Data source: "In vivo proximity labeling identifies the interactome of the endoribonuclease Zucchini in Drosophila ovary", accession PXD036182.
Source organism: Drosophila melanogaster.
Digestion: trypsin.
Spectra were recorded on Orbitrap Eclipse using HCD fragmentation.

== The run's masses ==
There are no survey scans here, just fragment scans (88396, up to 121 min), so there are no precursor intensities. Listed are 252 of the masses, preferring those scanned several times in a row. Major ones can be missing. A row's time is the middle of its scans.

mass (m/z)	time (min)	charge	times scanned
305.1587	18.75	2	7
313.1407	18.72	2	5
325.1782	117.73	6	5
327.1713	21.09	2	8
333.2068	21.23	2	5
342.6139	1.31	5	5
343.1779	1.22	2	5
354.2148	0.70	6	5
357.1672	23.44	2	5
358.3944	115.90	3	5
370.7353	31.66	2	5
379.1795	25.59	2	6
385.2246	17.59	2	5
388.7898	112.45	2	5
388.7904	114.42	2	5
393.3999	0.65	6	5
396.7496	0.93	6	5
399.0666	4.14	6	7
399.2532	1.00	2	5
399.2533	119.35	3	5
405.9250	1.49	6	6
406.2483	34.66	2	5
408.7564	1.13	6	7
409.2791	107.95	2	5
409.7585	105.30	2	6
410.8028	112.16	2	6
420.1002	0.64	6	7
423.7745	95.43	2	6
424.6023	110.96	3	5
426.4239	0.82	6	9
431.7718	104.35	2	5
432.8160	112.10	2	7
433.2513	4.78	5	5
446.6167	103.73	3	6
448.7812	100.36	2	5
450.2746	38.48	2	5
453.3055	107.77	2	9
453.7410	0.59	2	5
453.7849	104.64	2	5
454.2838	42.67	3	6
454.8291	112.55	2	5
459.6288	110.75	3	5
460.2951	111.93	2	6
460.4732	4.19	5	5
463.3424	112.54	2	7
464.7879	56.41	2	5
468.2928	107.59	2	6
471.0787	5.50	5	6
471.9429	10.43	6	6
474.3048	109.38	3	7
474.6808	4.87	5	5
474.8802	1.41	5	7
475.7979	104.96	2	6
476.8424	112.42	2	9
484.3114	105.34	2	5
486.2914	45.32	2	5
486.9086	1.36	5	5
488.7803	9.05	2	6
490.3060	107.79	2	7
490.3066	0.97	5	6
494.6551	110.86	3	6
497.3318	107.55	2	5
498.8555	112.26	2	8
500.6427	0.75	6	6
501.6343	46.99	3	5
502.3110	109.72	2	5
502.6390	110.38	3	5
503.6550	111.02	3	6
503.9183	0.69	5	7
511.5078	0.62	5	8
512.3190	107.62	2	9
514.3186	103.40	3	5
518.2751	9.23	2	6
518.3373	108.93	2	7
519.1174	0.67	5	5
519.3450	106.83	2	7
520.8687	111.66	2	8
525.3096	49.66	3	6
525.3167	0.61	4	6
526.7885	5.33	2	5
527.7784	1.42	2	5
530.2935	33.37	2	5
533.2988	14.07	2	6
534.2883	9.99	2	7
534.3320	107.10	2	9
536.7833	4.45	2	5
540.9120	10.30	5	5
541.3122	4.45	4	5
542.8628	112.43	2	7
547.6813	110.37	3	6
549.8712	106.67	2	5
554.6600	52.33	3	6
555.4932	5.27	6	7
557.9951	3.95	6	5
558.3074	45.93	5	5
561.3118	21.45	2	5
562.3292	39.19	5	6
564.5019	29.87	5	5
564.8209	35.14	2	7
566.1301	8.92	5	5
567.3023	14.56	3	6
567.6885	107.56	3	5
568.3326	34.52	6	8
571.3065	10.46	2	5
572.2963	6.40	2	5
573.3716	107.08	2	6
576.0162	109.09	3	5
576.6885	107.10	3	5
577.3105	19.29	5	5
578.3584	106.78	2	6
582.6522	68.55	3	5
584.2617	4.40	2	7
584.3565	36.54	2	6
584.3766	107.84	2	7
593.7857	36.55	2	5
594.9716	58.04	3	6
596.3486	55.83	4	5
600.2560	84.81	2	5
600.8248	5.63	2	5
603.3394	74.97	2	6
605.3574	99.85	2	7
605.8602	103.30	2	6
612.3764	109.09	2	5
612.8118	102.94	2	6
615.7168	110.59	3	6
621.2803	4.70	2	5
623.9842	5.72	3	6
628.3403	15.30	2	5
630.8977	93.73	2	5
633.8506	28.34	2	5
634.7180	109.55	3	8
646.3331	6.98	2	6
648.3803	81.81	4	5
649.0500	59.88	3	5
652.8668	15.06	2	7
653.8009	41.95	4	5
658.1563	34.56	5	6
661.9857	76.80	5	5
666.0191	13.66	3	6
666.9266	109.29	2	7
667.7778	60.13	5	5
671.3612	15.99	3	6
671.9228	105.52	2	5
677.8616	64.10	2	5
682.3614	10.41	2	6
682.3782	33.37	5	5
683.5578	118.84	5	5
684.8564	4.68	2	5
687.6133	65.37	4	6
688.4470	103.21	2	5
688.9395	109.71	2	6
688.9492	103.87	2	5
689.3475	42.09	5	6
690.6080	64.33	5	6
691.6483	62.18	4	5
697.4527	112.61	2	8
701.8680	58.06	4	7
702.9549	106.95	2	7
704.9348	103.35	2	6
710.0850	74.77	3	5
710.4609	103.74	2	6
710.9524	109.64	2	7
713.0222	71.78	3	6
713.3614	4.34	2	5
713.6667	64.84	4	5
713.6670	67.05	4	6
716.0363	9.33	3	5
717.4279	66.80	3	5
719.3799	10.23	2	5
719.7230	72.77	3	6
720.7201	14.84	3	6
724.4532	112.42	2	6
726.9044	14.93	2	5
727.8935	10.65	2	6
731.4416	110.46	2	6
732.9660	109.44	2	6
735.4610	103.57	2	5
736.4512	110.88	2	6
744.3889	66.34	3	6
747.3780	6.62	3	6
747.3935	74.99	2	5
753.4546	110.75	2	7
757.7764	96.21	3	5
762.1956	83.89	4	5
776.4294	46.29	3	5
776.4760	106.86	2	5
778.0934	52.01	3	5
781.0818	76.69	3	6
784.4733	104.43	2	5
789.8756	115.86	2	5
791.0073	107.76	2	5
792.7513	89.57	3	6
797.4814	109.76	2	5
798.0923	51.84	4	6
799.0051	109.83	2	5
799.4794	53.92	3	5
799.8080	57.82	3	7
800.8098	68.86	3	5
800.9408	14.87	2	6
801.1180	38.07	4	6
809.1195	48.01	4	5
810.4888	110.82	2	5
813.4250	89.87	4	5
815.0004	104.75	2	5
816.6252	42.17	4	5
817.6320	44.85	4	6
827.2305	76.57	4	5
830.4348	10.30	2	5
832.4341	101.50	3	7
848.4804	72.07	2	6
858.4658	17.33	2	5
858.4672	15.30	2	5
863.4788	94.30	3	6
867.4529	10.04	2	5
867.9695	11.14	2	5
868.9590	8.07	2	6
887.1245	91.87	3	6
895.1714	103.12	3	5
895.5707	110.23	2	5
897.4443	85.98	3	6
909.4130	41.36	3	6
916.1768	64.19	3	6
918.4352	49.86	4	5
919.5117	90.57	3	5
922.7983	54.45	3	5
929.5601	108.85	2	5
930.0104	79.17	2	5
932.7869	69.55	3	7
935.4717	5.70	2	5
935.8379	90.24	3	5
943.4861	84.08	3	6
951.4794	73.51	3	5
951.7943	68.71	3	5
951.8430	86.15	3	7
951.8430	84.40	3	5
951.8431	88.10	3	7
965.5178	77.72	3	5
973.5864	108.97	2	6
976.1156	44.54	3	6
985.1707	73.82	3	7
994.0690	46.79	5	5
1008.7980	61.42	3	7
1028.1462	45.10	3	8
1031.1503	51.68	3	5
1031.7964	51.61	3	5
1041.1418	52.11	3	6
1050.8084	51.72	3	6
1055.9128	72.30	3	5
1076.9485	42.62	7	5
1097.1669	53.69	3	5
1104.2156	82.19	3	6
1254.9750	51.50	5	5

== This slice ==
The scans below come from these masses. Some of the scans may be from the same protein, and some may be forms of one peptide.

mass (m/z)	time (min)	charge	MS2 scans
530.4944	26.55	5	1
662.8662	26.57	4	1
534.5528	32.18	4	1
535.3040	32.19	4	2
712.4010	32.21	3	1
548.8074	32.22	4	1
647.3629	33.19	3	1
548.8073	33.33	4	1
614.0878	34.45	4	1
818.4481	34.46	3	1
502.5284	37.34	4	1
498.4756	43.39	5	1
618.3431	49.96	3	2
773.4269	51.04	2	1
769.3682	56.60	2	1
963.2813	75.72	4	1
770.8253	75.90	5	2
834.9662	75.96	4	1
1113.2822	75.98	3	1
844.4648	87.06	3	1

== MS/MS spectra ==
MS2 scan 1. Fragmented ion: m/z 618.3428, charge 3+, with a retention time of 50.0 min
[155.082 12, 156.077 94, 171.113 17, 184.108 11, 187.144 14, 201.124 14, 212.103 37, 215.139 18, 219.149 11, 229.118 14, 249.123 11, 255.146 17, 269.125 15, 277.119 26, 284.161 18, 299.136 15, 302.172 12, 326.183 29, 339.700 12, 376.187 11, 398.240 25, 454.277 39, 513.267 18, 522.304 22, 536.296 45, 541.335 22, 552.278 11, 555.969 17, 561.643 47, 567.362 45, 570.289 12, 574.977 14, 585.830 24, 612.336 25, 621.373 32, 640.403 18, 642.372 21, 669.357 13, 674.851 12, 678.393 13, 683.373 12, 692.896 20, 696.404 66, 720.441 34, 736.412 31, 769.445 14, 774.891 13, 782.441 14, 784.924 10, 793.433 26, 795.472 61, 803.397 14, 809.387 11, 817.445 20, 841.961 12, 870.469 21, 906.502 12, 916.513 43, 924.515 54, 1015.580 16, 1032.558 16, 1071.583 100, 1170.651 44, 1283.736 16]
Fragment annotation: 156.08 (y(1)); 255.15 (y(2)); 326.18 (y(3)); 454.28 (y(4)); 567.36 (y(5)); 696.40 (y(6)); 795.47 (y(7)); 398.24 (y(7)++); 924.52 (y(8)); 1071.58 (y(9)); 536.30 (y(9)++); 1170.65 (y(10)); 585.83 (y(10)++); 1283.74 (y(11)); 642.37 (y(11)++); 692.90 (y(12)++); 736.41 (y(13)++); 793.43 (y(14)++); 841.96 (y(15)++); 561.64 (y(15)+++); 870.47 (y(16)++); 171.11 (b(2)); 570.29 (b(6)); 683.37 (b(7)); 782.44 (b(8)); 678.39 (y(6)-H2O); 339.70 (y(6)-H2O++); 906.50 (y(8)-H2O); 784.92 (y(14)-NH3++); 552.28 (b(6)-H2O); 612.34 (precursor-H2O+++); 155.08 (int. GP); 184.11 (int. PN-CO); 187.14 (int. TL-CO); 201.12 (int. EV-CO); 212.10 (int. PN); 215.14 (int. TL); 229.12 (int. EV); 249.12 (int. FE-CO); 269.13 (int. GPN); 277.12 (int. FE); 284.16 (int. STL-H2O); 299.14 (int. PNS); 302.17 (int. STL); 376.19 (int. VFE); 513.27 (int. PNSTL)
Call: IGPNSTLVFEVELKAVH
Chance of being right: 99%
From: 39 kDa FK506-binding nuclear protein (Fkbp39, P54397)

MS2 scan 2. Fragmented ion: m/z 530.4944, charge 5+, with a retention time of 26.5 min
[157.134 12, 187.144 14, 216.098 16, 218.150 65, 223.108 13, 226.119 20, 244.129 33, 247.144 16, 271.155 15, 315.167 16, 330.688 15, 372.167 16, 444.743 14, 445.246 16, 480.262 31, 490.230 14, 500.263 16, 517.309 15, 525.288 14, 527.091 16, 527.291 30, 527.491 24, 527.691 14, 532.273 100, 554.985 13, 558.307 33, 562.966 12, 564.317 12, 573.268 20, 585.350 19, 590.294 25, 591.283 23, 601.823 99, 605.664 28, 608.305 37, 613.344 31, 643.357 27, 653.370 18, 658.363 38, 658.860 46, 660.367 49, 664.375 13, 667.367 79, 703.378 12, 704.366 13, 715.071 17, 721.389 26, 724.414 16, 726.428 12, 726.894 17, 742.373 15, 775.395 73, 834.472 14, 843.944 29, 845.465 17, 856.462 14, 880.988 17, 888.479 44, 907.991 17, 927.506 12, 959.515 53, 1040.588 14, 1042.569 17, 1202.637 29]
Fragment annotation: 218.15 (y(2)); 532.27 (y(5)); 660.37 (y(6)); 330.69 (y(6)++); 775.40 (y(7)); 888.48 (y(8)); 444.74 (y(8)++); 959.52 (y(9)); 480.26 (y(9)++); 558.31 (y(11)++); 1202.64 (y(12)); 601.82 (y(12)++); 658.36 (y(13)++); 726.89 (y(14)++); 843.94 (y(16)++); 562.97 (y(16)+++); 907.99 (y(17)++); 605.66 (y(17)+++); 643.36 (y(18)+++); 608.31 (b(5)); 721.39 (b(6)); 834.47 (b(7)); 667.37 (b(11)++); 445.25 (b(11)+++); 845.47 (b(15)++); 880.99 (b(16)++); 490.23 (b(4)-NH3); 590.29 (b(5)-H2O); 591.28 (b(5)-NH3); 703.38 (b(6)-H2O); 704.37 (b(6)-NH3); 658.86 (b(11)-NH3++); 527.09 (precursor-NH3^5); 216.10 (int. SQ); 244.13 (int. DK); 315.17 (int. SGVA); 372.17 (int. SFH); 500.26 (int. KSFH); 527.29 (precursor-NH3^5 M+1); 527.49 (precursor-NH3^5 M+2); 527.69 (precursor-NH3^5 M+3)
Call: KYSQTIIKSFHISGVALDKGQEAK
Chance of being right: 99%
From: 39 kDa FK506-binding nuclear protein (Fkbp39, P54397)

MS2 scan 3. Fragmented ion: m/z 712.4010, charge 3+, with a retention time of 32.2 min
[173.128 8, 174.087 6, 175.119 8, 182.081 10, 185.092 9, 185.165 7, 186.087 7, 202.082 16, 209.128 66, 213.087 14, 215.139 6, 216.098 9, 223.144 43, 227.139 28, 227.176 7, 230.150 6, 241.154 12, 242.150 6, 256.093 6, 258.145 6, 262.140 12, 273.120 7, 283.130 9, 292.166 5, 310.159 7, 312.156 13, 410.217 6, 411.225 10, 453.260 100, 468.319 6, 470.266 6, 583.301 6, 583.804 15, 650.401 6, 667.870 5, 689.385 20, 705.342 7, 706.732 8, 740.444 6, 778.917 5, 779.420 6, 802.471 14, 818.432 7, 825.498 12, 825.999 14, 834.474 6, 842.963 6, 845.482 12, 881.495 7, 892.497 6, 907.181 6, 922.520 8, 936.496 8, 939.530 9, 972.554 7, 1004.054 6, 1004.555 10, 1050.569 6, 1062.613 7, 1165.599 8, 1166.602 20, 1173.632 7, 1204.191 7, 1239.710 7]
Compared with scan 2, this peptide measures about 513.25 Da lighter. The peaks in common include that scan's b(7). Shifted by that mass, divided by the ion's charge: scan 2's y(7) to 262.14 (y(2) here), y(12) to 689.39 (y(7) here), y(14)++ to 470.27 (y(9)++ here).
Fragment annotation: 262.14 (y(2)); 689.39 (y(7)); 802.47 (y(8)); 939.53 (y(9)); 470.27 (y(9)++); 1173.63 (y(11)); 922.52 (y(17)++); 1004.05 (y(18)++); 292.17 (b(2)); 834.47 (b(7)); 706.73 (precursor-NH3+++); 1004.56 (y(18)++ M+1)
Call: KYSQTIIKSFHISGVALDK
Chance of being right: 99%
From: 39 kDa FK506-binding nuclear protein (Fkbp39, P54397)

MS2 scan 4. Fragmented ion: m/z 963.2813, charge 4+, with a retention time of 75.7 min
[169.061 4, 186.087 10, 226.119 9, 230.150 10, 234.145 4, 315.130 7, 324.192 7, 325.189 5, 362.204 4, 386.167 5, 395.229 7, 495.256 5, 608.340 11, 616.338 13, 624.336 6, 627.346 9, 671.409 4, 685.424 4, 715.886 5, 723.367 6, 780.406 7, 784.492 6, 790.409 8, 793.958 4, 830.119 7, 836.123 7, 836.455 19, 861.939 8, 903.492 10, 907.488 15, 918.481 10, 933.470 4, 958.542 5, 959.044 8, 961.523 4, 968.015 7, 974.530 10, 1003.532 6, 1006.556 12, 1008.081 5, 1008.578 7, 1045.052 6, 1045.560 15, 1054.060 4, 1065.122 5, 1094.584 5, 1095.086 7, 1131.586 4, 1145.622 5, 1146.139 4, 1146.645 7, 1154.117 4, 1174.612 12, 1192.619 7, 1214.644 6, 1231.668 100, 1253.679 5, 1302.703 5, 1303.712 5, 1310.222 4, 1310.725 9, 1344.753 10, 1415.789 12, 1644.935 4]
Fragment annotation: 234.15 (y(2)); 495.26 (y(4)); 608.34 (y(5)); 723.37 (y(6)); 836.46 (y(7)); 907.49 (y(8)); 1006.56 (y(9)); 1231.67 (y(11)); 616.34 (y(11)++); 1344.75 (y(12)); 1415.79 (y(13)); 1644.94 (y(15)); 958.54 (y(18)++); 1008.08 (y(19)++); 186.09 (b(2)); 315.13 (b(3)); 386.17 (b(4)); 627.35 (b(6)); 790.41 (b(7)); 903.49 (b(8)); 974.53 (b(9)); 1045.56 (b(10)); 1174.61 (b(11)); 1302.70 (b(12)); 715.89 (b(13)++); 780.41 (b(14)++); 861.94 (b(15)++); 918.48 (b(16)++); 968.02 (b(17)++); 1003.53 (b(18)++); 1054.06 (b(19)++); 1154.12 (b(21)++); 1253.68 (b(23)++); 836.12 (b(23)+++); 1310.22 (b(24)++); 1214.64 (y(11)-NH3); 169.06 (b(2)-NH3); 1045.05 (b(19)-H2O++); 1094.58 (b(20)-H2O++); 1095.09 (b(20)-NH3++); 226.12 (int. PQ); 230.15 (int. TK); 325.19 (int. PQV); 624.34 (int. PQVALD); 959.04 (y(18)++ M+1); 1008.58 (y(19)++ M+1); 1303.71 (b(12) M+1); 1310.73 (b(24)++ M+1)
Call: GQEAKLYLAAEKQEYIVATVTKAIPQVALDLNFSK
Chance of being right: 99%
From: 39 kDa FK506-binding nuclear protein (Fkbp39, P54397)

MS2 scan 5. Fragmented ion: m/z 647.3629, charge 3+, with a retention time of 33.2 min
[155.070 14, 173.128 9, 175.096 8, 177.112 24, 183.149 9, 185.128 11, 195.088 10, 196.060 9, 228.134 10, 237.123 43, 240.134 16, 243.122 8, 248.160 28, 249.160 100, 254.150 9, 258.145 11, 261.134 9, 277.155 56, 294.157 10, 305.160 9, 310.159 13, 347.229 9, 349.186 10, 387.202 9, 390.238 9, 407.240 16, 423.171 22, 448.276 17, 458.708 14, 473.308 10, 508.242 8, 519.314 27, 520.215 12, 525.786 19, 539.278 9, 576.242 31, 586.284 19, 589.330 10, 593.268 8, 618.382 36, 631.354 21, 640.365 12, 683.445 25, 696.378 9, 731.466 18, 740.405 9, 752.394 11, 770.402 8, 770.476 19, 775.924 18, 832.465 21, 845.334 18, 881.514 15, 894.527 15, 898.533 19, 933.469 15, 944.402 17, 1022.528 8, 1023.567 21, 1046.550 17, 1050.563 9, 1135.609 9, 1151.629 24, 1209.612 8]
Fragment annotation: 248.16 (y(2)); 347.23 (y(3)); 448.28 (y(4)); 519.31 (y(5)); 618.38 (y(6)); 731.47 (y(7)); 894.53 (y(8)); 1023.57 (y(9)); 1151.63 (y(10)); 640.37 (y(11)++); 740.41 (y(13)++); 775.92 (y(14)++); 832.47 (y(15)++); 277.16 (b(2)); 390.24 (b(3)); 1046.55 (b(9)); 1209.61 (b(10)); 696.38 (y(12)-NH3++); 249.16 (a(2)); 185.13 (int. LA); 240.13 (int. EK-H2O); 258.15 (int. EK)
Call: LYLAAEKQEYIVATVTK
Chance of being right: 99%
From: 39 kDa FK506-binding nuclear protein (Fkbp39, P54397)

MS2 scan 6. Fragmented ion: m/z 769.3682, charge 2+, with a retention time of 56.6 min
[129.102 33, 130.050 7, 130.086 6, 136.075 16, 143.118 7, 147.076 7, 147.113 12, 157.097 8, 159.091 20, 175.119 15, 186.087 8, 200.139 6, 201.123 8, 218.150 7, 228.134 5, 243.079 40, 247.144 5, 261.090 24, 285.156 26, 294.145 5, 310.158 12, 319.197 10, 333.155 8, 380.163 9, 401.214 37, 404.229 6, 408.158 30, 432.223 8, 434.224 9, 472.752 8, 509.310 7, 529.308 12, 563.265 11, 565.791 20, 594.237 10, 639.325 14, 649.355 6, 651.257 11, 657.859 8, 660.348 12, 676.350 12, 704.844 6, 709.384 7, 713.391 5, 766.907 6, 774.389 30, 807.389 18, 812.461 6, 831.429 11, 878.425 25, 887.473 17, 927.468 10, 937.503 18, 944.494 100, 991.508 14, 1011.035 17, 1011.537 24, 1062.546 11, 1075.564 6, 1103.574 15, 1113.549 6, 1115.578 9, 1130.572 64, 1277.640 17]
Fragment annotation: 175.12 (y(1)); 401.21 (y(3)); 529.31 (y(4)); 660.35 (y(5)); 774.39 (y(6)); 887.47 (y(7)); 944.49 (y(8)); 472.75 (y(8)++); 1130.57 (y(9)); 565.79 (y(9)++); 1277.64 (y(10)); 639.33 (y(10)++); 704.84 (y(11)++); 130.05 (b(1)); 261.09 (b(2)); 408.16 (b(3)); 594.24 (b(4)); 651.26 (b(5)); 927.47 (y(8)-NH3); 1113.55 (y(9)-NH3); 243.08 (b(2)-H2O); 380.16 (a(3)); 200.14 (int. LN-CO); 228.13 (int. LN); 159.09 (imm. W)
Call: [Acetyl]-SMFWGLNMKPER
Chance of being right: 99%
From: 39 kDa FK506-binding nuclear protein (Fkbp39, P54397)
Probably co-isolated: VGQFVIERADKALAMIEDTAK (3+, m/z 769.08): 147.11 (y(1)); 157.10 (b(2)); 218.15 (y(2)); 285.16 (b(3)); 319.20 (y(3)); 432.22 (b(4)); 434.22 (y(4)); 563.27 (y(5)); 676.35 (y(6)); 807.39 (y(7)); 878.43 (y(8)); 991.51 (y(9)); 1062.55 (y(10)); 1115.58 (b(10))

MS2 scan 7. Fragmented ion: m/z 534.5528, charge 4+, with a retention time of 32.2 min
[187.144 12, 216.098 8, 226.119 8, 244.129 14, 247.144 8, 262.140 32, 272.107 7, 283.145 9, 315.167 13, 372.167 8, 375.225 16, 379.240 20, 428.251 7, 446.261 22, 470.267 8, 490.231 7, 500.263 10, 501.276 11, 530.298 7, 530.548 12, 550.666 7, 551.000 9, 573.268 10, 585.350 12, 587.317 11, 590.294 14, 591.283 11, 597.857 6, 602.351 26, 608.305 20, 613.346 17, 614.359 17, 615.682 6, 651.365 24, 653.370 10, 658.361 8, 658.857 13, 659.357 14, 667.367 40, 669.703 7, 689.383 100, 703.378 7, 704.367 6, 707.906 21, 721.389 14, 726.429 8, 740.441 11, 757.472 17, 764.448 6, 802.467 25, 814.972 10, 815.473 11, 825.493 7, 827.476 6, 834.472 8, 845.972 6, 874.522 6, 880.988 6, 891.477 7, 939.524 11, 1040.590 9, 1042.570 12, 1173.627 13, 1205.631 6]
Same neutral mass as scan 3, at another charge and at about the same time. Shared peaks include scan 3's b(7), y(2), y(7), y(8), y(9), y(9)++ and y(11).
Fragment annotation: 262.14 (y(2)); 375.23 (y(3)); 446.26 (y(4)); 602.35 (y(6)); 689.38 (y(7)); 802.47 (y(8)); 939.52 (y(9)); 470.27 (y(9)++); 1173.63 (y(11)); 587.32 (y(11)++); 651.37 (y(12)++); 707.91 (y(13)++); 764.45 (y(14)++); 814.97 (y(15)++); 669.70 (y(18)+++); 608.31 (b(5)); 721.39 (b(6)); 834.47 (b(7)); 667.37 (b(11)++); 880.99 (b(16)++); 244.13 (y(2)-H2O); 428.25 (y(4)-H2O); 490.23 (b(4)-NH3); 590.29 (b(5)-H2O); 591.28 (b(5)-NH3); 703.38 (b(6)-H2O); 704.37 (b(6)-NH3); 658.36 (b(11)-H2O++); 658.86 (b(11)-NH3++); 530.30 (precursor-NH3++++); 216.10 (int. SQ); 315.17 (int. SGVA); 372.17 (int. SFH); 500.26 (int. KSFH); 530.55 (precursor-NH3++++ M+1); 659.36 (b(11)-NH3++ M+1); 815.47 (y(15)++ M+1)
Call: KYSQTIIKSFHISGVALDK
Chance of being right: 99%
From: 39 kDa FK506-binding nuclear protein (Fkbp39, P54397)

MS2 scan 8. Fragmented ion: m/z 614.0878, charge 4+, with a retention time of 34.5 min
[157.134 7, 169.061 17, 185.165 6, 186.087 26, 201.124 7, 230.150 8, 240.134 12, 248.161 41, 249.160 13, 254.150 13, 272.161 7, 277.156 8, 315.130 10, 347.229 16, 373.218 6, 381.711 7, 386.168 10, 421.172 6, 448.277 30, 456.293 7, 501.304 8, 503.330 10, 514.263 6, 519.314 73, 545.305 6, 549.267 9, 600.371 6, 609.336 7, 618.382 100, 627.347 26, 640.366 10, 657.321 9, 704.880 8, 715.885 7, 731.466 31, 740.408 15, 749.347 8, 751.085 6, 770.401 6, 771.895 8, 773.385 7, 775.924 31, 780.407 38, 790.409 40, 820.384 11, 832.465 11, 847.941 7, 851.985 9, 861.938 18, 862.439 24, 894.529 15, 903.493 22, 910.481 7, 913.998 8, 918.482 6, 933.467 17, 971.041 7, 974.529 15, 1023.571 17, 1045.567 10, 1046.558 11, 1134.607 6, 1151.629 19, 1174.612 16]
Relative to scan 5, the neutral mass is about 513.26 Da heavier. Shared peaks include that scan's y(7), y(8), y(9), y(10), y(11)++, y(13)++, y(14)++ and y(15)++. Shifted by that mass: that scan's b(2) to 790.41 (b(7) here), b(3) to 903.49 (b(8) here).
Fragment annotation: 248.16 (y(2)); 347.23 (y(3)); 448.28 (y(4)); 519.31 (y(5)); 618.38 (y(6)); 731.47 (y(7)); 894.53 (y(8)); 1023.57 (y(9)); 1151.63 (y(10)); 640.37 (y(11)++); 740.41 (y(13)++); 775.92 (y(14)++); 832.47 (y(15)++); 914.00 (y(16)++); 186.09 (b(2)); 315.13 (b(3)); 386.17 (b(4)); 514.26 (b(5)); 627.35 (b(6)); 790.41 (b(7)); 903.49 (b(8)); 974.53 (b(9)); 1045.57 (b(10)); 1174.61 (b(11)); 715.89 (b(13)++); 780.41 (b(14)++); 861.94 (b(15)++); 918.48 (b(16)++); 230.15 (y(2)-H2O); 501.30 (y(5)-H2O); 600.37 (y(6)-H2O); 169.06 (b(2)-NH3); 609.34 (b(6)-H2O); 773.39 (b(7)-NH3); 771.90 (b(14)-NH3++); 201.12 (int. TV); 249.16 (int. LY-CO); 254.15 (int. VAT-H2O); 272.16 (int. VAT); 277.16 (int. LY); 421.17 (int. QEY); 549.27 (int. KQEY); 862.44 (b(15)++ M+1)
Call: GQEAKLYLAAEKQEYIVATVTK
Chance of being right: 99%
From: 39 kDa FK506-binding nuclear protein (Fkbp39, P54397)

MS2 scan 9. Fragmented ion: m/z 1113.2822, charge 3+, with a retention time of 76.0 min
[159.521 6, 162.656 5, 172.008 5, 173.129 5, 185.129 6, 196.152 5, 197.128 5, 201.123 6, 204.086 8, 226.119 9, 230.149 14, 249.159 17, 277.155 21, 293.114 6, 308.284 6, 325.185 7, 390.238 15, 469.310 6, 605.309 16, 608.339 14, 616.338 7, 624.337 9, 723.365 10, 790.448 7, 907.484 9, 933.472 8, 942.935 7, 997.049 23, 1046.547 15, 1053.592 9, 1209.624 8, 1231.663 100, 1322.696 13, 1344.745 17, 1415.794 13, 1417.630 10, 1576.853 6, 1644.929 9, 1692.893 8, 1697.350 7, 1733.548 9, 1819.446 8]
Fragment annotation: 608.34 (y(5)); 723.37 (y(6)); 907.48 (y(8)); 1231.66 (y(11)); 616.34 (y(11)++); 1344.75 (y(12)); 1415.79 (y(13)); 1644.93 (y(15)); 277.16 (b(2)); 390.24 (b(3)); 1046.55 (b(9)); 1209.62 (b(10)); 605.31 (b(10)++); 1322.70 (b(11)); 997.05 (b(18)++); 1053.59 (b(19)++); 249.16 (a(2)); 173.13 (int. TV-CO); 185.13 (int. LA); 201.12 (int. TV); 226.12 (int. PQ); 230.15 (int. TK); 293.11 (int. EY); 325.19 (int. PQV); 624.34 (int. PQVALD)
Call: LYLAAEKQEYIVATVTKAIPQVALDLNFSK at M+1
Chance of being right: 90%
From: 39 kDa FK506-binding nuclear protein (Fkbp39, P54397)

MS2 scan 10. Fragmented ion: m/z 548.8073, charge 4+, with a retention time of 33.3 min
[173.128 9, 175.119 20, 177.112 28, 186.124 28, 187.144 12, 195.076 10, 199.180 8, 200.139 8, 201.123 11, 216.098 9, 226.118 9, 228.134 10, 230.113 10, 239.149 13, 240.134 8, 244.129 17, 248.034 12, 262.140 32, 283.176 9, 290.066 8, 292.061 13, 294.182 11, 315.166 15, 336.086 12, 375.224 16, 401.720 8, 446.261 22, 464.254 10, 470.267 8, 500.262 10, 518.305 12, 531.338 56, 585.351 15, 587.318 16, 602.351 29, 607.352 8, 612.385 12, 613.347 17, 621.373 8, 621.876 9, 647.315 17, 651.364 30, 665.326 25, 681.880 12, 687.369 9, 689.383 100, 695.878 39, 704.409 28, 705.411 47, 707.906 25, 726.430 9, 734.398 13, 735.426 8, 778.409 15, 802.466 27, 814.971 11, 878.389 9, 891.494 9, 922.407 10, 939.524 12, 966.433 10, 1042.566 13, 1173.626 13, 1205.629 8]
Compared with scan 7, this peptide measures about 57.02 Da heavier. Recurring here: scan 7's y(8), y(9), y(9)++, y(11), y(11)++, y(12)++, y(13)++ and y(15)++. Moved by the same mass, divided by the ion's charge: scan 7's b(5) to 665.33, b(6) to 778.41, b(7) to 891.49, b(11)++ to 695.88.
Fragment annotation: 262.14 (y(2)); 375.22 (y(3)); 446.26 (y(4)); 602.35 (y(6)); 689.38 (y(7)); 802.47 (y(8)); 939.52 (y(9)); 470.27 (y(9)++); 1173.63 (y(11)); 587.32 (y(11)++); 651.36 (y(12)++); 707.91 (y(13)++); 814.97 (y(15)++); 665.33 (b(5)); 778.41 (b(6)); 891.49 (b(7)); 695.88 (b(11)++); 464.25 (b(11)+++); 244.13 (y(2)-H2O); 647.32 (b(5)-H2O); 687.37 (b(11)-NH3++); 173.13 (int. IS-CO); 201.12 (int. IS); 216.10 (int. SQ); 228.13 (int. GVA); 230.11 (int. QT); 315.17 (int. SGVA); 500.26 (int. KSFH)
Call: K[Carbamidomethyl]YSQTIIKSFHISGVALDK
Chance of being right: 55%
Not ruled out: [Carbamidomethyl]-KYSQTIIKSFHISGVALDK [35%]
The fragments leave the site open.
From: 39 kDa FK506-binding nuclear protein (Fkbp39, P54397)

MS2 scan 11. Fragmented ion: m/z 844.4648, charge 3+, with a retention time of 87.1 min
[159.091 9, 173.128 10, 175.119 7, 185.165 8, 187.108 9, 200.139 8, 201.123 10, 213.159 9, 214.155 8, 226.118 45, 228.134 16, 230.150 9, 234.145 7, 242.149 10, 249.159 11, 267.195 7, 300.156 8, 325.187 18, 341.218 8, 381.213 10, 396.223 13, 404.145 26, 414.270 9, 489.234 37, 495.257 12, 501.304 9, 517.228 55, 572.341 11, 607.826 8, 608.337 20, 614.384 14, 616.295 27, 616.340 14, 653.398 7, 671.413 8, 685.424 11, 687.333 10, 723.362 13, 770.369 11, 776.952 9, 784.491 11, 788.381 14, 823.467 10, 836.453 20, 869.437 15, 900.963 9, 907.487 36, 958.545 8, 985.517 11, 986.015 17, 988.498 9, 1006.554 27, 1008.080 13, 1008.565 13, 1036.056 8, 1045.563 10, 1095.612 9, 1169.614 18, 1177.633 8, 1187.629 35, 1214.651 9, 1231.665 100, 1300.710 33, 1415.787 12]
Relative to scan 4, the neutral mass is about 1318.72 Da lighter. Shared peaks include scan 4's y(7), y(8), y(9), y(11), y(11)++, y(13), y(18)++ and y(19)++.
Fragment annotation: 234.15 (y(2)); 381.21 (y(3)); 495.26 (y(4)); 608.34 (y(5)); 723.36 (y(6)); 836.45 (y(7)); 907.49 (y(8)); 1006.55 (y(9)); 1231.67 (y(11)); 616.34 (y(11)++); 1415.79 (y(13)); 958.55 (y(18)++); 1008.08 (y(19)++); 404.15 (b(3)); 517.23 (b(4)); 616.30 (b(5)); 687.33 (b(6)); 788.38 (b(7)); 988.50 (b(9)); 1187.63 (b(11)); 1300.71 (b(12)); 607.83 (y(11)-NH3++); 770.37 (b(7)-H2O); 869.44 (b(8)-H2O); 1169.61 (b(11)-H2O); 489.23 (a(4)); 173.13 (int. TV-CO); 185.17 (int. IV-CO); 200.14 (int. KA); 201.12 (int. TV); 213.16 (int. IV); 226.12 (int. PQ); 228.13 (int. QV); 230.15 (int. TK); 300.16 (int. ALD); 325.19 (int. PQV); 396.22 (int. PQVA); 414.27 (int. TKAI)
Call: [Gln->pyro-Glu]-QEYIVATVTKAIPQVALDLNFSK
Chance of being right: 99%
From: 39 kDa FK506-binding nuclear protein (Fkbp39, P54397)

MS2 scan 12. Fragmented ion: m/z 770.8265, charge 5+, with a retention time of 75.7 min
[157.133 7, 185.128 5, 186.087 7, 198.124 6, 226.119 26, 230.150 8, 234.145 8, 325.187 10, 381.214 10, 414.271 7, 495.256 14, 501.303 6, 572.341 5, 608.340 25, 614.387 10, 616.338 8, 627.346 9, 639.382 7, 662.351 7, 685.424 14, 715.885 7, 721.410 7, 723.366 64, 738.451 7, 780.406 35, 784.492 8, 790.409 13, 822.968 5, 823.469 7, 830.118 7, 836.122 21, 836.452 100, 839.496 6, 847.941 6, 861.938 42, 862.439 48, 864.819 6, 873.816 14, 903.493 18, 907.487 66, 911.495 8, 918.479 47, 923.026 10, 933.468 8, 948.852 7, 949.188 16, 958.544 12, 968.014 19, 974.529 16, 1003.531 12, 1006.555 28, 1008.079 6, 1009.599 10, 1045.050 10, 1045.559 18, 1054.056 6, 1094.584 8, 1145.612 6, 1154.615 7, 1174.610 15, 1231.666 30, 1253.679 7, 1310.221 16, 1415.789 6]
The same neutral mass as scan 4, at another charge and at about the same time. The peaks in common include that scan's y(7), y(8), y(9), y(11), y(11)++, y(13), y(18)++ and y(19)++.
Fragment annotation: 234.15 (y(2)); 381.21 (y(3)); 495.26 (y(4)); 608.34 (y(5)); 723.37 (y(6)); 836.45 (y(7)); 907.49 (y(8)); 1006.56 (y(9)); 1231.67 (y(11)); 616.34 (y(11)++); 1415.79 (y(13)); 822.97 (y(15)++); 923.03 (y(17)++); 958.54 (y(18)++); 1008.08 (y(19)++); 186.09 (b(2)); 627.35 (b(6)); 790.41 (b(7)); 903.49 (b(8)); 974.53 (b(9)); 1045.56 (b(10)); 1174.61 (b(11)); 715.89 (b(13)++); 780.41 (b(14)++); 861.94 (b(15)++); 918.48 (b(16)++); 968.01 (b(17)++); 1003.53 (b(18)++); 1054.06 (b(19)++); 1253.68 (b(23)++); 836.12 (b(23)+++); 1310.22 (b(24)++); 873.82 (b(24)+++); 948.85 (b(26)+++); 1045.05 (b(19)-H2O++); 1094.58 (b(20)-H2O++); 157.13 (int. LA-CO); 185.13 (int. LA); 198.12 (int. PQ-CO); 226.12 (int. PQ); 230.15 (int. TK); 325.19 (int. PQV); 414.27 (int. TKAI); 823.47 (y(15)++ M+1); 862.44 (b(15)++ M+1); 949.19 (b(26)+++ M+1)
Call: GQEAKLYLAAEKQEYIVATVTKAIPQVALDLNFSK
Chance of being right: 99%
From: 39 kDa FK506-binding nuclear protein (Fkbp39, P54397)

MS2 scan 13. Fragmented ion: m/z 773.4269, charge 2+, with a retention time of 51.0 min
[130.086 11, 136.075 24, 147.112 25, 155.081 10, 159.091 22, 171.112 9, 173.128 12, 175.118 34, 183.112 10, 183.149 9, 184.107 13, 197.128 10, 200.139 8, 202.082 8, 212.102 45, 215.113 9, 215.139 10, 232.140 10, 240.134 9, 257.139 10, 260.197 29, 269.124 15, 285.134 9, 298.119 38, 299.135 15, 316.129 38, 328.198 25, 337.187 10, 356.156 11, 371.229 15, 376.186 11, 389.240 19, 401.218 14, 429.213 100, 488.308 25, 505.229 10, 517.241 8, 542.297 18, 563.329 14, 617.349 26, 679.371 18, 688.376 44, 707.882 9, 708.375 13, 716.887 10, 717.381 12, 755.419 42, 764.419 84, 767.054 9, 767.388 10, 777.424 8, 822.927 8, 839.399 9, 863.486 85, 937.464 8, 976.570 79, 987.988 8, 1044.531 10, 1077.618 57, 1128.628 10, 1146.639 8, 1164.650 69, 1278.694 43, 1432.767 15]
Relative to scan 1, this peptide measures about 307.17 Da lighter. The peaks in common include scan 1's b(2). Shifted by that mass: scan 1's y(4) to 147.11 (y(1) here), y(5) to 260.20 (y(2) here), y(6) to 389.24 (y(3) here), y(7) to 488.31 (y(4) here), y(8) to 617.35 (y(5) here).
Fragment annotation: 147.11 (y(1)); 260.20 (y(2)); 389.24 (y(3)); 488.31 (y(4)); 617.35 (y(5)); 764.42 (y(6)); 863.49 (y(7)); 976.57 (y(8)); 1077.62 (y(9)); 1164.65 (y(10)); 1278.69 (y(11)); 688.38 (y(12)++); 1432.77 (y(13)); 716.89 (y(13)++); 171.11 (b(2)); 130.09 (y(1)-NH3); 371.23 (y(3)-H2O); 1146.64 (y(10)-H2O); 679.37 (y(12)-H2O++); 707.88 (y(13)-H2O++); 708.38 (y(13)-NH3++); 155.08 (int. GP); 184.11 (int. PN-CO); 197.13 (int. TL-H2O); 202.08 (int. NS); 212.10 (int. PN); 215.14 (int. TL); 269.12 (int. GPN); 299.14 (int. PNS); 356.16 (int. GPNS); 376.19 (int. VFE); 505.23 (int. FEVE)
Call: IGPNSTLVFEVELK
Chance of being right: 99%
From: 39 kDa FK506-binding nuclear protein (Fkbp39, P54397)

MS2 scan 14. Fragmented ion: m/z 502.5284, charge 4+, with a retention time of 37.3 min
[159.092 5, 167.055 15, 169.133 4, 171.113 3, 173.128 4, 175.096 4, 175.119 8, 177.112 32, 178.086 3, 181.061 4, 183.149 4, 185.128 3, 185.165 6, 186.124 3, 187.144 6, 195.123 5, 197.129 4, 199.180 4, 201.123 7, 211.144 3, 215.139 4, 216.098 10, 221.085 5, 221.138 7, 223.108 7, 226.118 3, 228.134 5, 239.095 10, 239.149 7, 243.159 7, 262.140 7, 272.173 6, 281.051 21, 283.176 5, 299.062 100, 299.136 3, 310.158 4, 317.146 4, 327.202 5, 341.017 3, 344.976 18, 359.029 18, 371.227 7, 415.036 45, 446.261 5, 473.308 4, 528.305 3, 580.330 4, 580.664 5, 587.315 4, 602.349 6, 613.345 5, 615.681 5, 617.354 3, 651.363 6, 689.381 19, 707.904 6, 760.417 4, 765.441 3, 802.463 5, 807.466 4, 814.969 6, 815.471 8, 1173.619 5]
Relative to scan 3, the neutral mass is about 128.10 Da lighter. Shared peaks include scan 3's y(2), y(7), y(8) and y(11).
Fragment annotation: 262.14 (y(2)); 446.26 (y(4)); 602.35 (y(6)); 689.38 (y(7)); 802.46 (y(8)); 1173.62 (y(11)); 587.32 (y(11)++); 651.36 (y(12)++); 707.90 (y(13)++); 814.97 (y(15)++); 528.31 (y(5)-NH3); 223.11 (a(2)); 815.47 (y(15)++ M+1)
Call: YSQTIIKSFHISGVALDK
Chance of being right: 90%
From: 39 kDa FK506-binding nuclear protein (Fkbp39, P54397)

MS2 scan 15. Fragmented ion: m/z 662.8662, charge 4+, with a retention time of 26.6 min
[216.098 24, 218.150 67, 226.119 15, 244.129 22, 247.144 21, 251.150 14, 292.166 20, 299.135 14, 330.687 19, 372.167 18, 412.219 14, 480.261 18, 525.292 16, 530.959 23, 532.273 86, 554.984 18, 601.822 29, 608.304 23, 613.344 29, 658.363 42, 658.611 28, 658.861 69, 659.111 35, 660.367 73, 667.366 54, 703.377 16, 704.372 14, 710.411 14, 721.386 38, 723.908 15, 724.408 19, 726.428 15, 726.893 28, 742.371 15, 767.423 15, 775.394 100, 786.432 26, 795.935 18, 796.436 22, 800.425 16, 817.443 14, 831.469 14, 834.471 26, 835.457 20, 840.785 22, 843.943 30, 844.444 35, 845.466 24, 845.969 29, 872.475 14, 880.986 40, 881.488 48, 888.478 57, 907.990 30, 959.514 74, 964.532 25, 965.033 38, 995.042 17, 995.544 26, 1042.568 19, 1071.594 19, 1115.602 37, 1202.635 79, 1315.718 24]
Same neutral mass as scan 2, in a different charge state and at about the same time. The peaks in common include that scan's y(9), y(9)++, y(12), y(12)++, y(13)++, y(14)++, y(16)++ and y(17)++.
Fragment annotation: 218.15 (y(2)); 532.27 (y(5)); 660.37 (y(6)); 330.69 (y(6)++); 775.39 (y(7)); 888.48 (y(8)); 959.51 (y(9)); 480.26 (y(9)++); 1115.60 (y(11)); 1202.64 (y(12)); 601.82 (y(12)++); 1315.72 (y(13)); 658.36 (y(13)++); 726.89 (y(14)++); 800.43 (y(15)++); 843.94 (y(16)++); 907.99 (y(17)++); 964.53 (y(18)++); 1071.59 (y(20)++); 786.43 (y(22)+++); 840.79 (y(23)+++); 292.17 (b(2)); 608.30 (b(5)); 721.39 (b(6)); 834.47 (b(7)); 667.37 (b(11)++); 723.91 (b(12)++); 767.42 (b(13)++); 795.94 (b(14)++); 530.96 (b(14)+++); 845.47 (b(15)++); 880.99 (b(16)++); 995.04 (b(18)++); 703.38 (b(6)-H2O); 817.44 (b(7)-NH3); 872.48 (b(16)-NH3++); 658.61 (precursor-NH3++++); 216.10 (int. SQ); 244.13 (int. DK); 251.15 (int. HI); 372.17 (int. SFH); 658.86 (precursor-NH3++++ M+1); 659.11 (precursor-NH3++++ M+2); 724.41 (b(12)++ M+1); 796.44 (b(14)++ M+1); 844.44 (y(16)++ M+1); 845.97 (b(15)++ M+1); 881.49 (b(16)++ M+1); 965.03 (y(18)++ M+1); 995.54 (b(18)++ M+1)
Call: KYSQTIIKSFHISGVALDKGQEAK
Chance of being right: 99%
From: 39 kDa FK506-binding nuclear protein (Fkbp39, P54397)

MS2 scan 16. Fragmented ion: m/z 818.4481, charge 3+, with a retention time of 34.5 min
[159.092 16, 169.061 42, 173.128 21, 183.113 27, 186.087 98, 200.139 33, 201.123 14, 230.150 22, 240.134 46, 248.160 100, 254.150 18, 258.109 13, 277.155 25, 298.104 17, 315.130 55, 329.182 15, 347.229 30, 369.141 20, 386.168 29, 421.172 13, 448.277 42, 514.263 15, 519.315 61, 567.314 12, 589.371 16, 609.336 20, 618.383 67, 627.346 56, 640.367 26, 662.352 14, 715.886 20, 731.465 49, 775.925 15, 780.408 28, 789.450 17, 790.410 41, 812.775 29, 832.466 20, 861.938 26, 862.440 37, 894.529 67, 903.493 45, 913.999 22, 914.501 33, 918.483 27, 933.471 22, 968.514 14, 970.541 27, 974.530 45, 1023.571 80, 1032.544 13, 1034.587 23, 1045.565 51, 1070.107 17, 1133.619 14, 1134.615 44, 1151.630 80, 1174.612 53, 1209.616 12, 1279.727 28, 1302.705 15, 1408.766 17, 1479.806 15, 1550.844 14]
The same neutral mass as scan 8, at another charge and at about the same time. Recurring here: that scan's y(7), y(8), y(9), y(10), y(11)++, y(14)++, y(15)++ and y(16)++.
Fragment annotation: 248.16 (y(2)); 347.23 (y(3)); 448.28 (y(4)); 519.32 (y(5)); 618.38 (y(6)); 731.47 (y(7)); 894.53 (y(8)); 1023.57 (y(9)); 1151.63 (y(10)); 1279.73 (y(11)); 640.37 (y(11)++); 1408.77 (y(12)); 1479.81 (y(13)); 1550.84 (y(14)); 775.93 (y(14)++); 832.47 (y(15)++); 914.00 (y(16)++); 970.54 (y(17)++); 1034.59 (y(18)++); 1070.11 (y(19)++); 186.09 (b(2)); 315.13 (b(3)); 386.17 (b(4)); 514.26 (b(5)); 627.35 (b(6)); 790.41 (b(7)); 903.49 (b(8)); 974.53 (b(9)); 1045.57 (b(10)); 1174.61 (b(11)); 1302.71 (b(12)); 715.89 (b(13)++); 780.41 (b(14)++); 861.94 (b(15)++); 918.48 (b(16)++); 230.15 (y(2)-H2O); 1133.62 (y(10)-H2O); 567.31 (y(10)-H2O++); 169.06 (b(2)-NH3); 298.10 (b(3)-NH3); 369.14 (b(4)-NH3); 609.34 (b(6)-H2O); 812.78 (precursor-NH3+++); 173.13 (int. TV-CO); 183.11 (int. TV-H2O); 200.14 (int. AK); 201.12 (int. TV); 258.11 (int. QE); 277.16 (int. LY); 329.18 (int. EAK); 421.17 (int. QEY); 862.44 (b(15)++ M+1); 914.50 (y(16)++ M+1)
Call: GQEAKLYLAAEKQEYIVATVTK
Chance of being right: 99%
From: 39 kDa FK506-binding nuclear protein (Fkbp39, P54397)

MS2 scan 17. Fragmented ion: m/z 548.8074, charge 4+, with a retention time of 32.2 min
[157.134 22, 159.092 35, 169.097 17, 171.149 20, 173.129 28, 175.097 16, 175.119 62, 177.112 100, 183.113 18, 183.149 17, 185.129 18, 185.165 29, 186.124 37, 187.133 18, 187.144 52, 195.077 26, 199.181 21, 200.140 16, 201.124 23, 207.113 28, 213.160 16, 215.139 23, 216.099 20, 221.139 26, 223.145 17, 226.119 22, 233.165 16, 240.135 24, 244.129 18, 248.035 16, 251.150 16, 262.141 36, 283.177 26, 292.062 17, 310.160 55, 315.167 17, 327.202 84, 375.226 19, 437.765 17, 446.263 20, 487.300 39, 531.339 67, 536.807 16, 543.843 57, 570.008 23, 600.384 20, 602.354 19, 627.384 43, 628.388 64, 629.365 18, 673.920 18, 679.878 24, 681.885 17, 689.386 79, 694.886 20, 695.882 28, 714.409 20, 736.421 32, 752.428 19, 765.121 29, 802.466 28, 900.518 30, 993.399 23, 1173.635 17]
Fragment annotation: 262.14 (y(2)); 375.23 (y(3)); 446.26 (y(4)); 602.35 (y(6)); 689.39 (y(7)); 802.47 (y(8)); 1173.64 (y(11)); 679.88 (y(12)++); 736.42 (y(13)++); 695.88 (b(11)++); 752.43 (b(12)++); 244.13 (y(2)-H2O)
Call: KYSQTIIK[Carbamidomethyl]SFHISGVALDK
Chance of being right: 30%
Not ruled out: K[Carbamidomethyl]YSQTIIKSFHISGVALDK [20%]; [Carbamidomethyl]-KYSQTIIKSFHISGVALDK [15%]; KYSQTIIKSFH[Carbamidomethyl]ISGVALDK [5%]
The fragments leave the site open.
From: 39 kDa FK506-binding nuclear protein (Fkbp39, P54397), if the peptide is right

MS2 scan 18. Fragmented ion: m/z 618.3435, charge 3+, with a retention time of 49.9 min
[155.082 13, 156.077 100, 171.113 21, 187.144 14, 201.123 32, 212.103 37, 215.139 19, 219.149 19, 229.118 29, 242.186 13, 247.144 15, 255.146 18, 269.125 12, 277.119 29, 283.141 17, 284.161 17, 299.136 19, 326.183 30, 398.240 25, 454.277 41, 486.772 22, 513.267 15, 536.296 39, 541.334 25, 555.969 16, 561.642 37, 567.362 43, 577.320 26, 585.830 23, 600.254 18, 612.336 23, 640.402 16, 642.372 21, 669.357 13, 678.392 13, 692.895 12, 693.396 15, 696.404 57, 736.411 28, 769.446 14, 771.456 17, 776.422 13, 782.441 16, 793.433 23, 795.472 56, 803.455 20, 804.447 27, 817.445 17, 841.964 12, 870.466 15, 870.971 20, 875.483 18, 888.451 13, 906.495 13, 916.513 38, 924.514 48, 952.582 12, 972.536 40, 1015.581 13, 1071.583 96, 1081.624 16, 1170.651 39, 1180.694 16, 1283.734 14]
The same precursor as scan 1 and at about the same time. The peaks in common include that scan's y(11), y(11)++, y(12)++, y(13)++, y(14)++, y(15)++, y(15)+++ and y(16)++.
Fragment annotation: 156.08 (y(1)); 255.15 (y(2)); 326.18 (y(3)); 454.28 (y(4)); 567.36 (y(5)); 696.40 (y(6)); 795.47 (y(7)); 398.24 (y(7)++); 924.51 (y(8)); 1071.58 (y(9)); 536.30 (y(9)++); 1170.65 (y(10)); 585.83 (y(10)++); 1283.73 (y(11)); 642.37 (y(11)++); 692.90 (y(12)++); 736.41 (y(13)++); 793.43 (y(14)++); 841.96 (y(15)++); 561.64 (y(15)+++); 870.47 (y(16)++); 171.11 (b(2)); 782.44 (b(8)); 678.39 (y(6)-H2O); 577.32 (y(10)-NH3++); 612.34 (precursor-H2O+++); 155.08 (int. GP); 187.14 (int. TL-CO); 201.12 (int. EV-CO); 212.10 (int. PN); 215.14 (int. TL); 219.15 (int. VF-CO); 229.12 (int. EV); 242.19 (int. LK); 247.14 (int. VF); 269.13 (int. GPN); 277.12 (int. FE); 299.14 (int. PNS); 513.27 (int. PNSTL); 693.40 (y(12)++ M+1); 870.97 (y(16)++ M+1)
Call: IGPNSTLVFEVELKAVH
Chance of being right: 99%
From: 39 kDa FK506-binding nuclear protein (Fkbp39, P54397)

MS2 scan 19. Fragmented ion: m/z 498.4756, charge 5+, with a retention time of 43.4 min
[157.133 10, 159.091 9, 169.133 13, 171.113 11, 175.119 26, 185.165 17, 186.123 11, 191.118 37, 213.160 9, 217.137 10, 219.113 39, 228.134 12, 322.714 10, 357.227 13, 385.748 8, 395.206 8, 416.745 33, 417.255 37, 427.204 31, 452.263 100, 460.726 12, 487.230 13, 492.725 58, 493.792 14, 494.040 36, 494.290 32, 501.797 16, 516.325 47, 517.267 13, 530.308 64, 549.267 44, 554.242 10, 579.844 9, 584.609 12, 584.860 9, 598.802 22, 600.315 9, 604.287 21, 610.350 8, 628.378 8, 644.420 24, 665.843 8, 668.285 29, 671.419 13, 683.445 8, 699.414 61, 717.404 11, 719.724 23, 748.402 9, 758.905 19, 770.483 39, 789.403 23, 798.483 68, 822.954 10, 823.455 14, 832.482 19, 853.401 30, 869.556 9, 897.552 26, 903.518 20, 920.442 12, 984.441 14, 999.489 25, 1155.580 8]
Fragment annotation: 175.12 (y(1)); 417.26 (y(4)); 516.33 (y(5)); 644.42 (y(6)); 322.71 (y(6)++); 832.48 (y(8)); 416.75 (y(8)++); 903.52 (y(9)); 452.26 (y(9)++); 501.80 (y(10)++); 530.31 (y(11)++); 579.84 (y(12)++); 758.91 (y(15)++); 822.95 (y(16)++); 719.72 (y(22)+++); 219.11 (b(2)); 665.84 (b(13)++); 191.12 (a(2)); 228.13 (int. LGG); 487.23 (int. KGWD); 159.09 (imm. W); 823.46 (y(16)++ M+1)
Call: FALGGGEVIKGWDVGVAGMKVGGKR
Chance of being right: 99%
From: 39 kDa FK506-binding nuclear protein (Fkbp39, P54397)
Probably co-isolated: TSLRGLAVVLMGKNTM[Oxidation]MR (4+, m/z 499.27): 554.24 (y(4)); 628.38 (b(6)); 668.29 (y(5)); 699.41 (b(7)); 798.48 (b(8)); 853.40 (y(7)); 897.55 (b(9)); 984.44 (y(8))

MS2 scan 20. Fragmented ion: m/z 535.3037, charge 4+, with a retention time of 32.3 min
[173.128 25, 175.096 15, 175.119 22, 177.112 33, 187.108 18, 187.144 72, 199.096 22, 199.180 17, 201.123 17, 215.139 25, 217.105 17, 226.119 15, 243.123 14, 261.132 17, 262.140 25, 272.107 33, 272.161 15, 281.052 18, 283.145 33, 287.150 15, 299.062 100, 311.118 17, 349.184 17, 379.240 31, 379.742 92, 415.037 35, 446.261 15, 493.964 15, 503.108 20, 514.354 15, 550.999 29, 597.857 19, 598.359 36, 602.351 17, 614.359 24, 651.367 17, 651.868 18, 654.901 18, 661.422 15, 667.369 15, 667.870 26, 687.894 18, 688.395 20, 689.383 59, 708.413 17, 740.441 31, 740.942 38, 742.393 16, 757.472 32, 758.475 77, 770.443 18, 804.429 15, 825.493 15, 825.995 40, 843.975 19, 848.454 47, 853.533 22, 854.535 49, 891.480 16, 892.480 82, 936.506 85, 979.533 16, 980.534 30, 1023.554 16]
Fragment annotation: 262.14 (y(2)); 446.26 (y(4)); 602.35 (y(6)); 689.38 (y(7)); 651.37 (y(12)++); 667.37 (b(11)++); 651.87 (y(12)++ M+1); 667.87 (b(11)++ M+1)
Call: KYSQTIIKSFHISGVALDK at M+3
Chance of being right: 70%
From: 39 kDa FK506-binding nuclear protein (Fkbp39, P54397), if the peptide is right

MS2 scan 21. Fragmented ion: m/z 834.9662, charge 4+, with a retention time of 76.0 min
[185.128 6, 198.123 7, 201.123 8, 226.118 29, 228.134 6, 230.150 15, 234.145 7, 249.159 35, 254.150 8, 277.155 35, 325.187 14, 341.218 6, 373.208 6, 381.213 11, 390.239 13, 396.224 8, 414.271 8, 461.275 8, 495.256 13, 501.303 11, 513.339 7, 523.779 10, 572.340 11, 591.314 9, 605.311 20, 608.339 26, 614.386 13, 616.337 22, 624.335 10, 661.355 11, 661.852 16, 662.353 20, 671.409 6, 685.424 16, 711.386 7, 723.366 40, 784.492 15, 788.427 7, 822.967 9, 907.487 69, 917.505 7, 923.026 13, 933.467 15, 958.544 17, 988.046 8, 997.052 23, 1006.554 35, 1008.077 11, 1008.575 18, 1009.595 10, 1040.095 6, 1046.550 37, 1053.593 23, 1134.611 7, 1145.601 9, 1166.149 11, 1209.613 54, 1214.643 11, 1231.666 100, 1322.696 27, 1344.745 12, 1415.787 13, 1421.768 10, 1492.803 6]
Against scan 4, this peptide measures about 513.26 Da lighter. Recurring here: that scan's y(8), y(9), y(11), y(11)++, y(12), y(13), y(18)++ and y(19)++. Shifted by that mass, divided by the ion's charge: that scan's b(7) to 277.16 (b(2) here), b(8) to 390.24 (b(3) here), b(9) to 461.28 (b(4) here), b(11) to 661.36 (b(6) here), b(14)++ to 523.78 (b(9)++ here).
Fragment annotation: 234.15 (y(2)); 381.21 (y(3)); 495.26 (y(4)); 608.34 (y(5)); 723.37 (y(6)); 907.49 (y(8)); 1006.55 (y(9)); 1134.61 (y(10)); 1231.67 (y(11)); 616.34 (y(11)++); 1344.75 (y(12)); 1415.79 (y(13)); 822.97 (y(15)++); 923.03 (y(17)++); 958.54 (y(18)++); 1008.08 (y(19)++); 277.16 (b(2)); 390.24 (b(3)); 461.28 (b(4)); 661.36 (b(6)); 917.51 (b(8)); 1046.55 (b(9)); 523.78 (b(9)++); 1209.61 (b(10)); 605.31 (b(10)++); 1322.70 (b(11)); 661.85 (b(11)++); 1421.77 (b(12)); 711.39 (b(12)++); 1492.80 (b(13)); 997.05 (b(18)++); 1053.59 (b(19)++); 1166.15 (b(21)++); 591.31 (y(5)-NH3); 1214.64 (y(11)-NH3); 788.43 (b(14)-H2O++); 988.05 (b(18)-H2O++); 249.16 (a(2)); 185.13 (int. LA); 198.12 (int. PQ-CO); 201.12 (int. TV); 226.12 (int. PQ); 228.13 (int. QV); 230.15 (int. TK); 325.19 (int. PQV); 373.21 (int. ATVT); 396.22 (int. PQVA); 414.27 (int. TKAI); 624.34 (int. PQVALD); 662.35 (b(11)++ M+1); 1008.58 (y(19)++ M+1)
Call: LYLAAEKQEYIVATVTKAIPQVALDLNFSK
Chance of being right: 99%
From: 39 kDa FK506-binding nuclear protein (Fkbp39, P54397)

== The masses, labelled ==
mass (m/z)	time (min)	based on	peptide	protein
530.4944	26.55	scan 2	KYSQTIIKSFHISGVALDKGQEAK	Fkbp39
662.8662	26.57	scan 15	KYSQTIIKSFHISGVALDKGQEAK	Fkbp39
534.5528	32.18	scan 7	KYSQTIIKSFHISGVALDK	Fkbp39
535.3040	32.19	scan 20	KYSQTIIKSFHISGVALDK at M+3 (uncertain)	Fkbp39, if the peptide is right
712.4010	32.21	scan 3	KYSQTIIKSFHISGVALDK	Fkbp39
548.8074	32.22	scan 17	KYSQTIIK[Carbamidomethyl]SFHISGVALDK (only a guess)	Fkbp39, if the peptide is right
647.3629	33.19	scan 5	LYLAAEKQEYIVATVTK	Fkbp39
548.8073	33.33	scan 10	K[Carbamidomethyl]YSQTIIKSFHISGVALDK (site uncertain)	Fkbp39
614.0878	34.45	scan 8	GQEAKLYLAAEKQEYIVATVTK	Fkbp39
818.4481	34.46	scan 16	GQEAKLYLAAEKQEYIVATVTK	Fkbp39
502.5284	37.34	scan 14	YSQTIIKSFHISGVALDK	Fkbp39
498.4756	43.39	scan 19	FALGGGEVIKGWDVGVAGMKVGGKR	Fkbp39
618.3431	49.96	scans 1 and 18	IGPNSTLVFEVELKAVH	Fkbp39
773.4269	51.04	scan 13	IGPNSTLVFEVELK	Fkbp39
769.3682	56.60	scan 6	[Acetyl]-SMFWGLNMKPER	Fkbp39
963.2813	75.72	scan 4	GQEAKLYLAAEKQEYIVATVTKAIPQVALDLNFSK	Fkbp39
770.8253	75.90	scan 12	GQEAKLYLAAEKQEYIVATVTKAIPQVALDLNFSK	Fkbp39
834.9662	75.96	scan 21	LYLAAEKQEYIVATVTKAIPQVALDLNFSK	Fkbp39
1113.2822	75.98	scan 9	LYLAAEKQEYIVATVTKAIPQVALDLNFSK at M+1	Fkbp39
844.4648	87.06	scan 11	[Gln->pyro-Glu]-QEYIVATVTKAIPQVALDLNFSK	Fkbp39

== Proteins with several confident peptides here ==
- Scans 1, 2, 3, 4, 5, 6, 7, 8, 9, 10, 11, 12, 13, 14, 15, 16, 18, 19 and 21: 12 peptides of 39 kDa FK506-binding nuclear protein (Fkbp39, P54397). These scans cover residues 2-67, 298-322 and 341-357 of its 357 residues. Scans 17 and 20 may belong here too.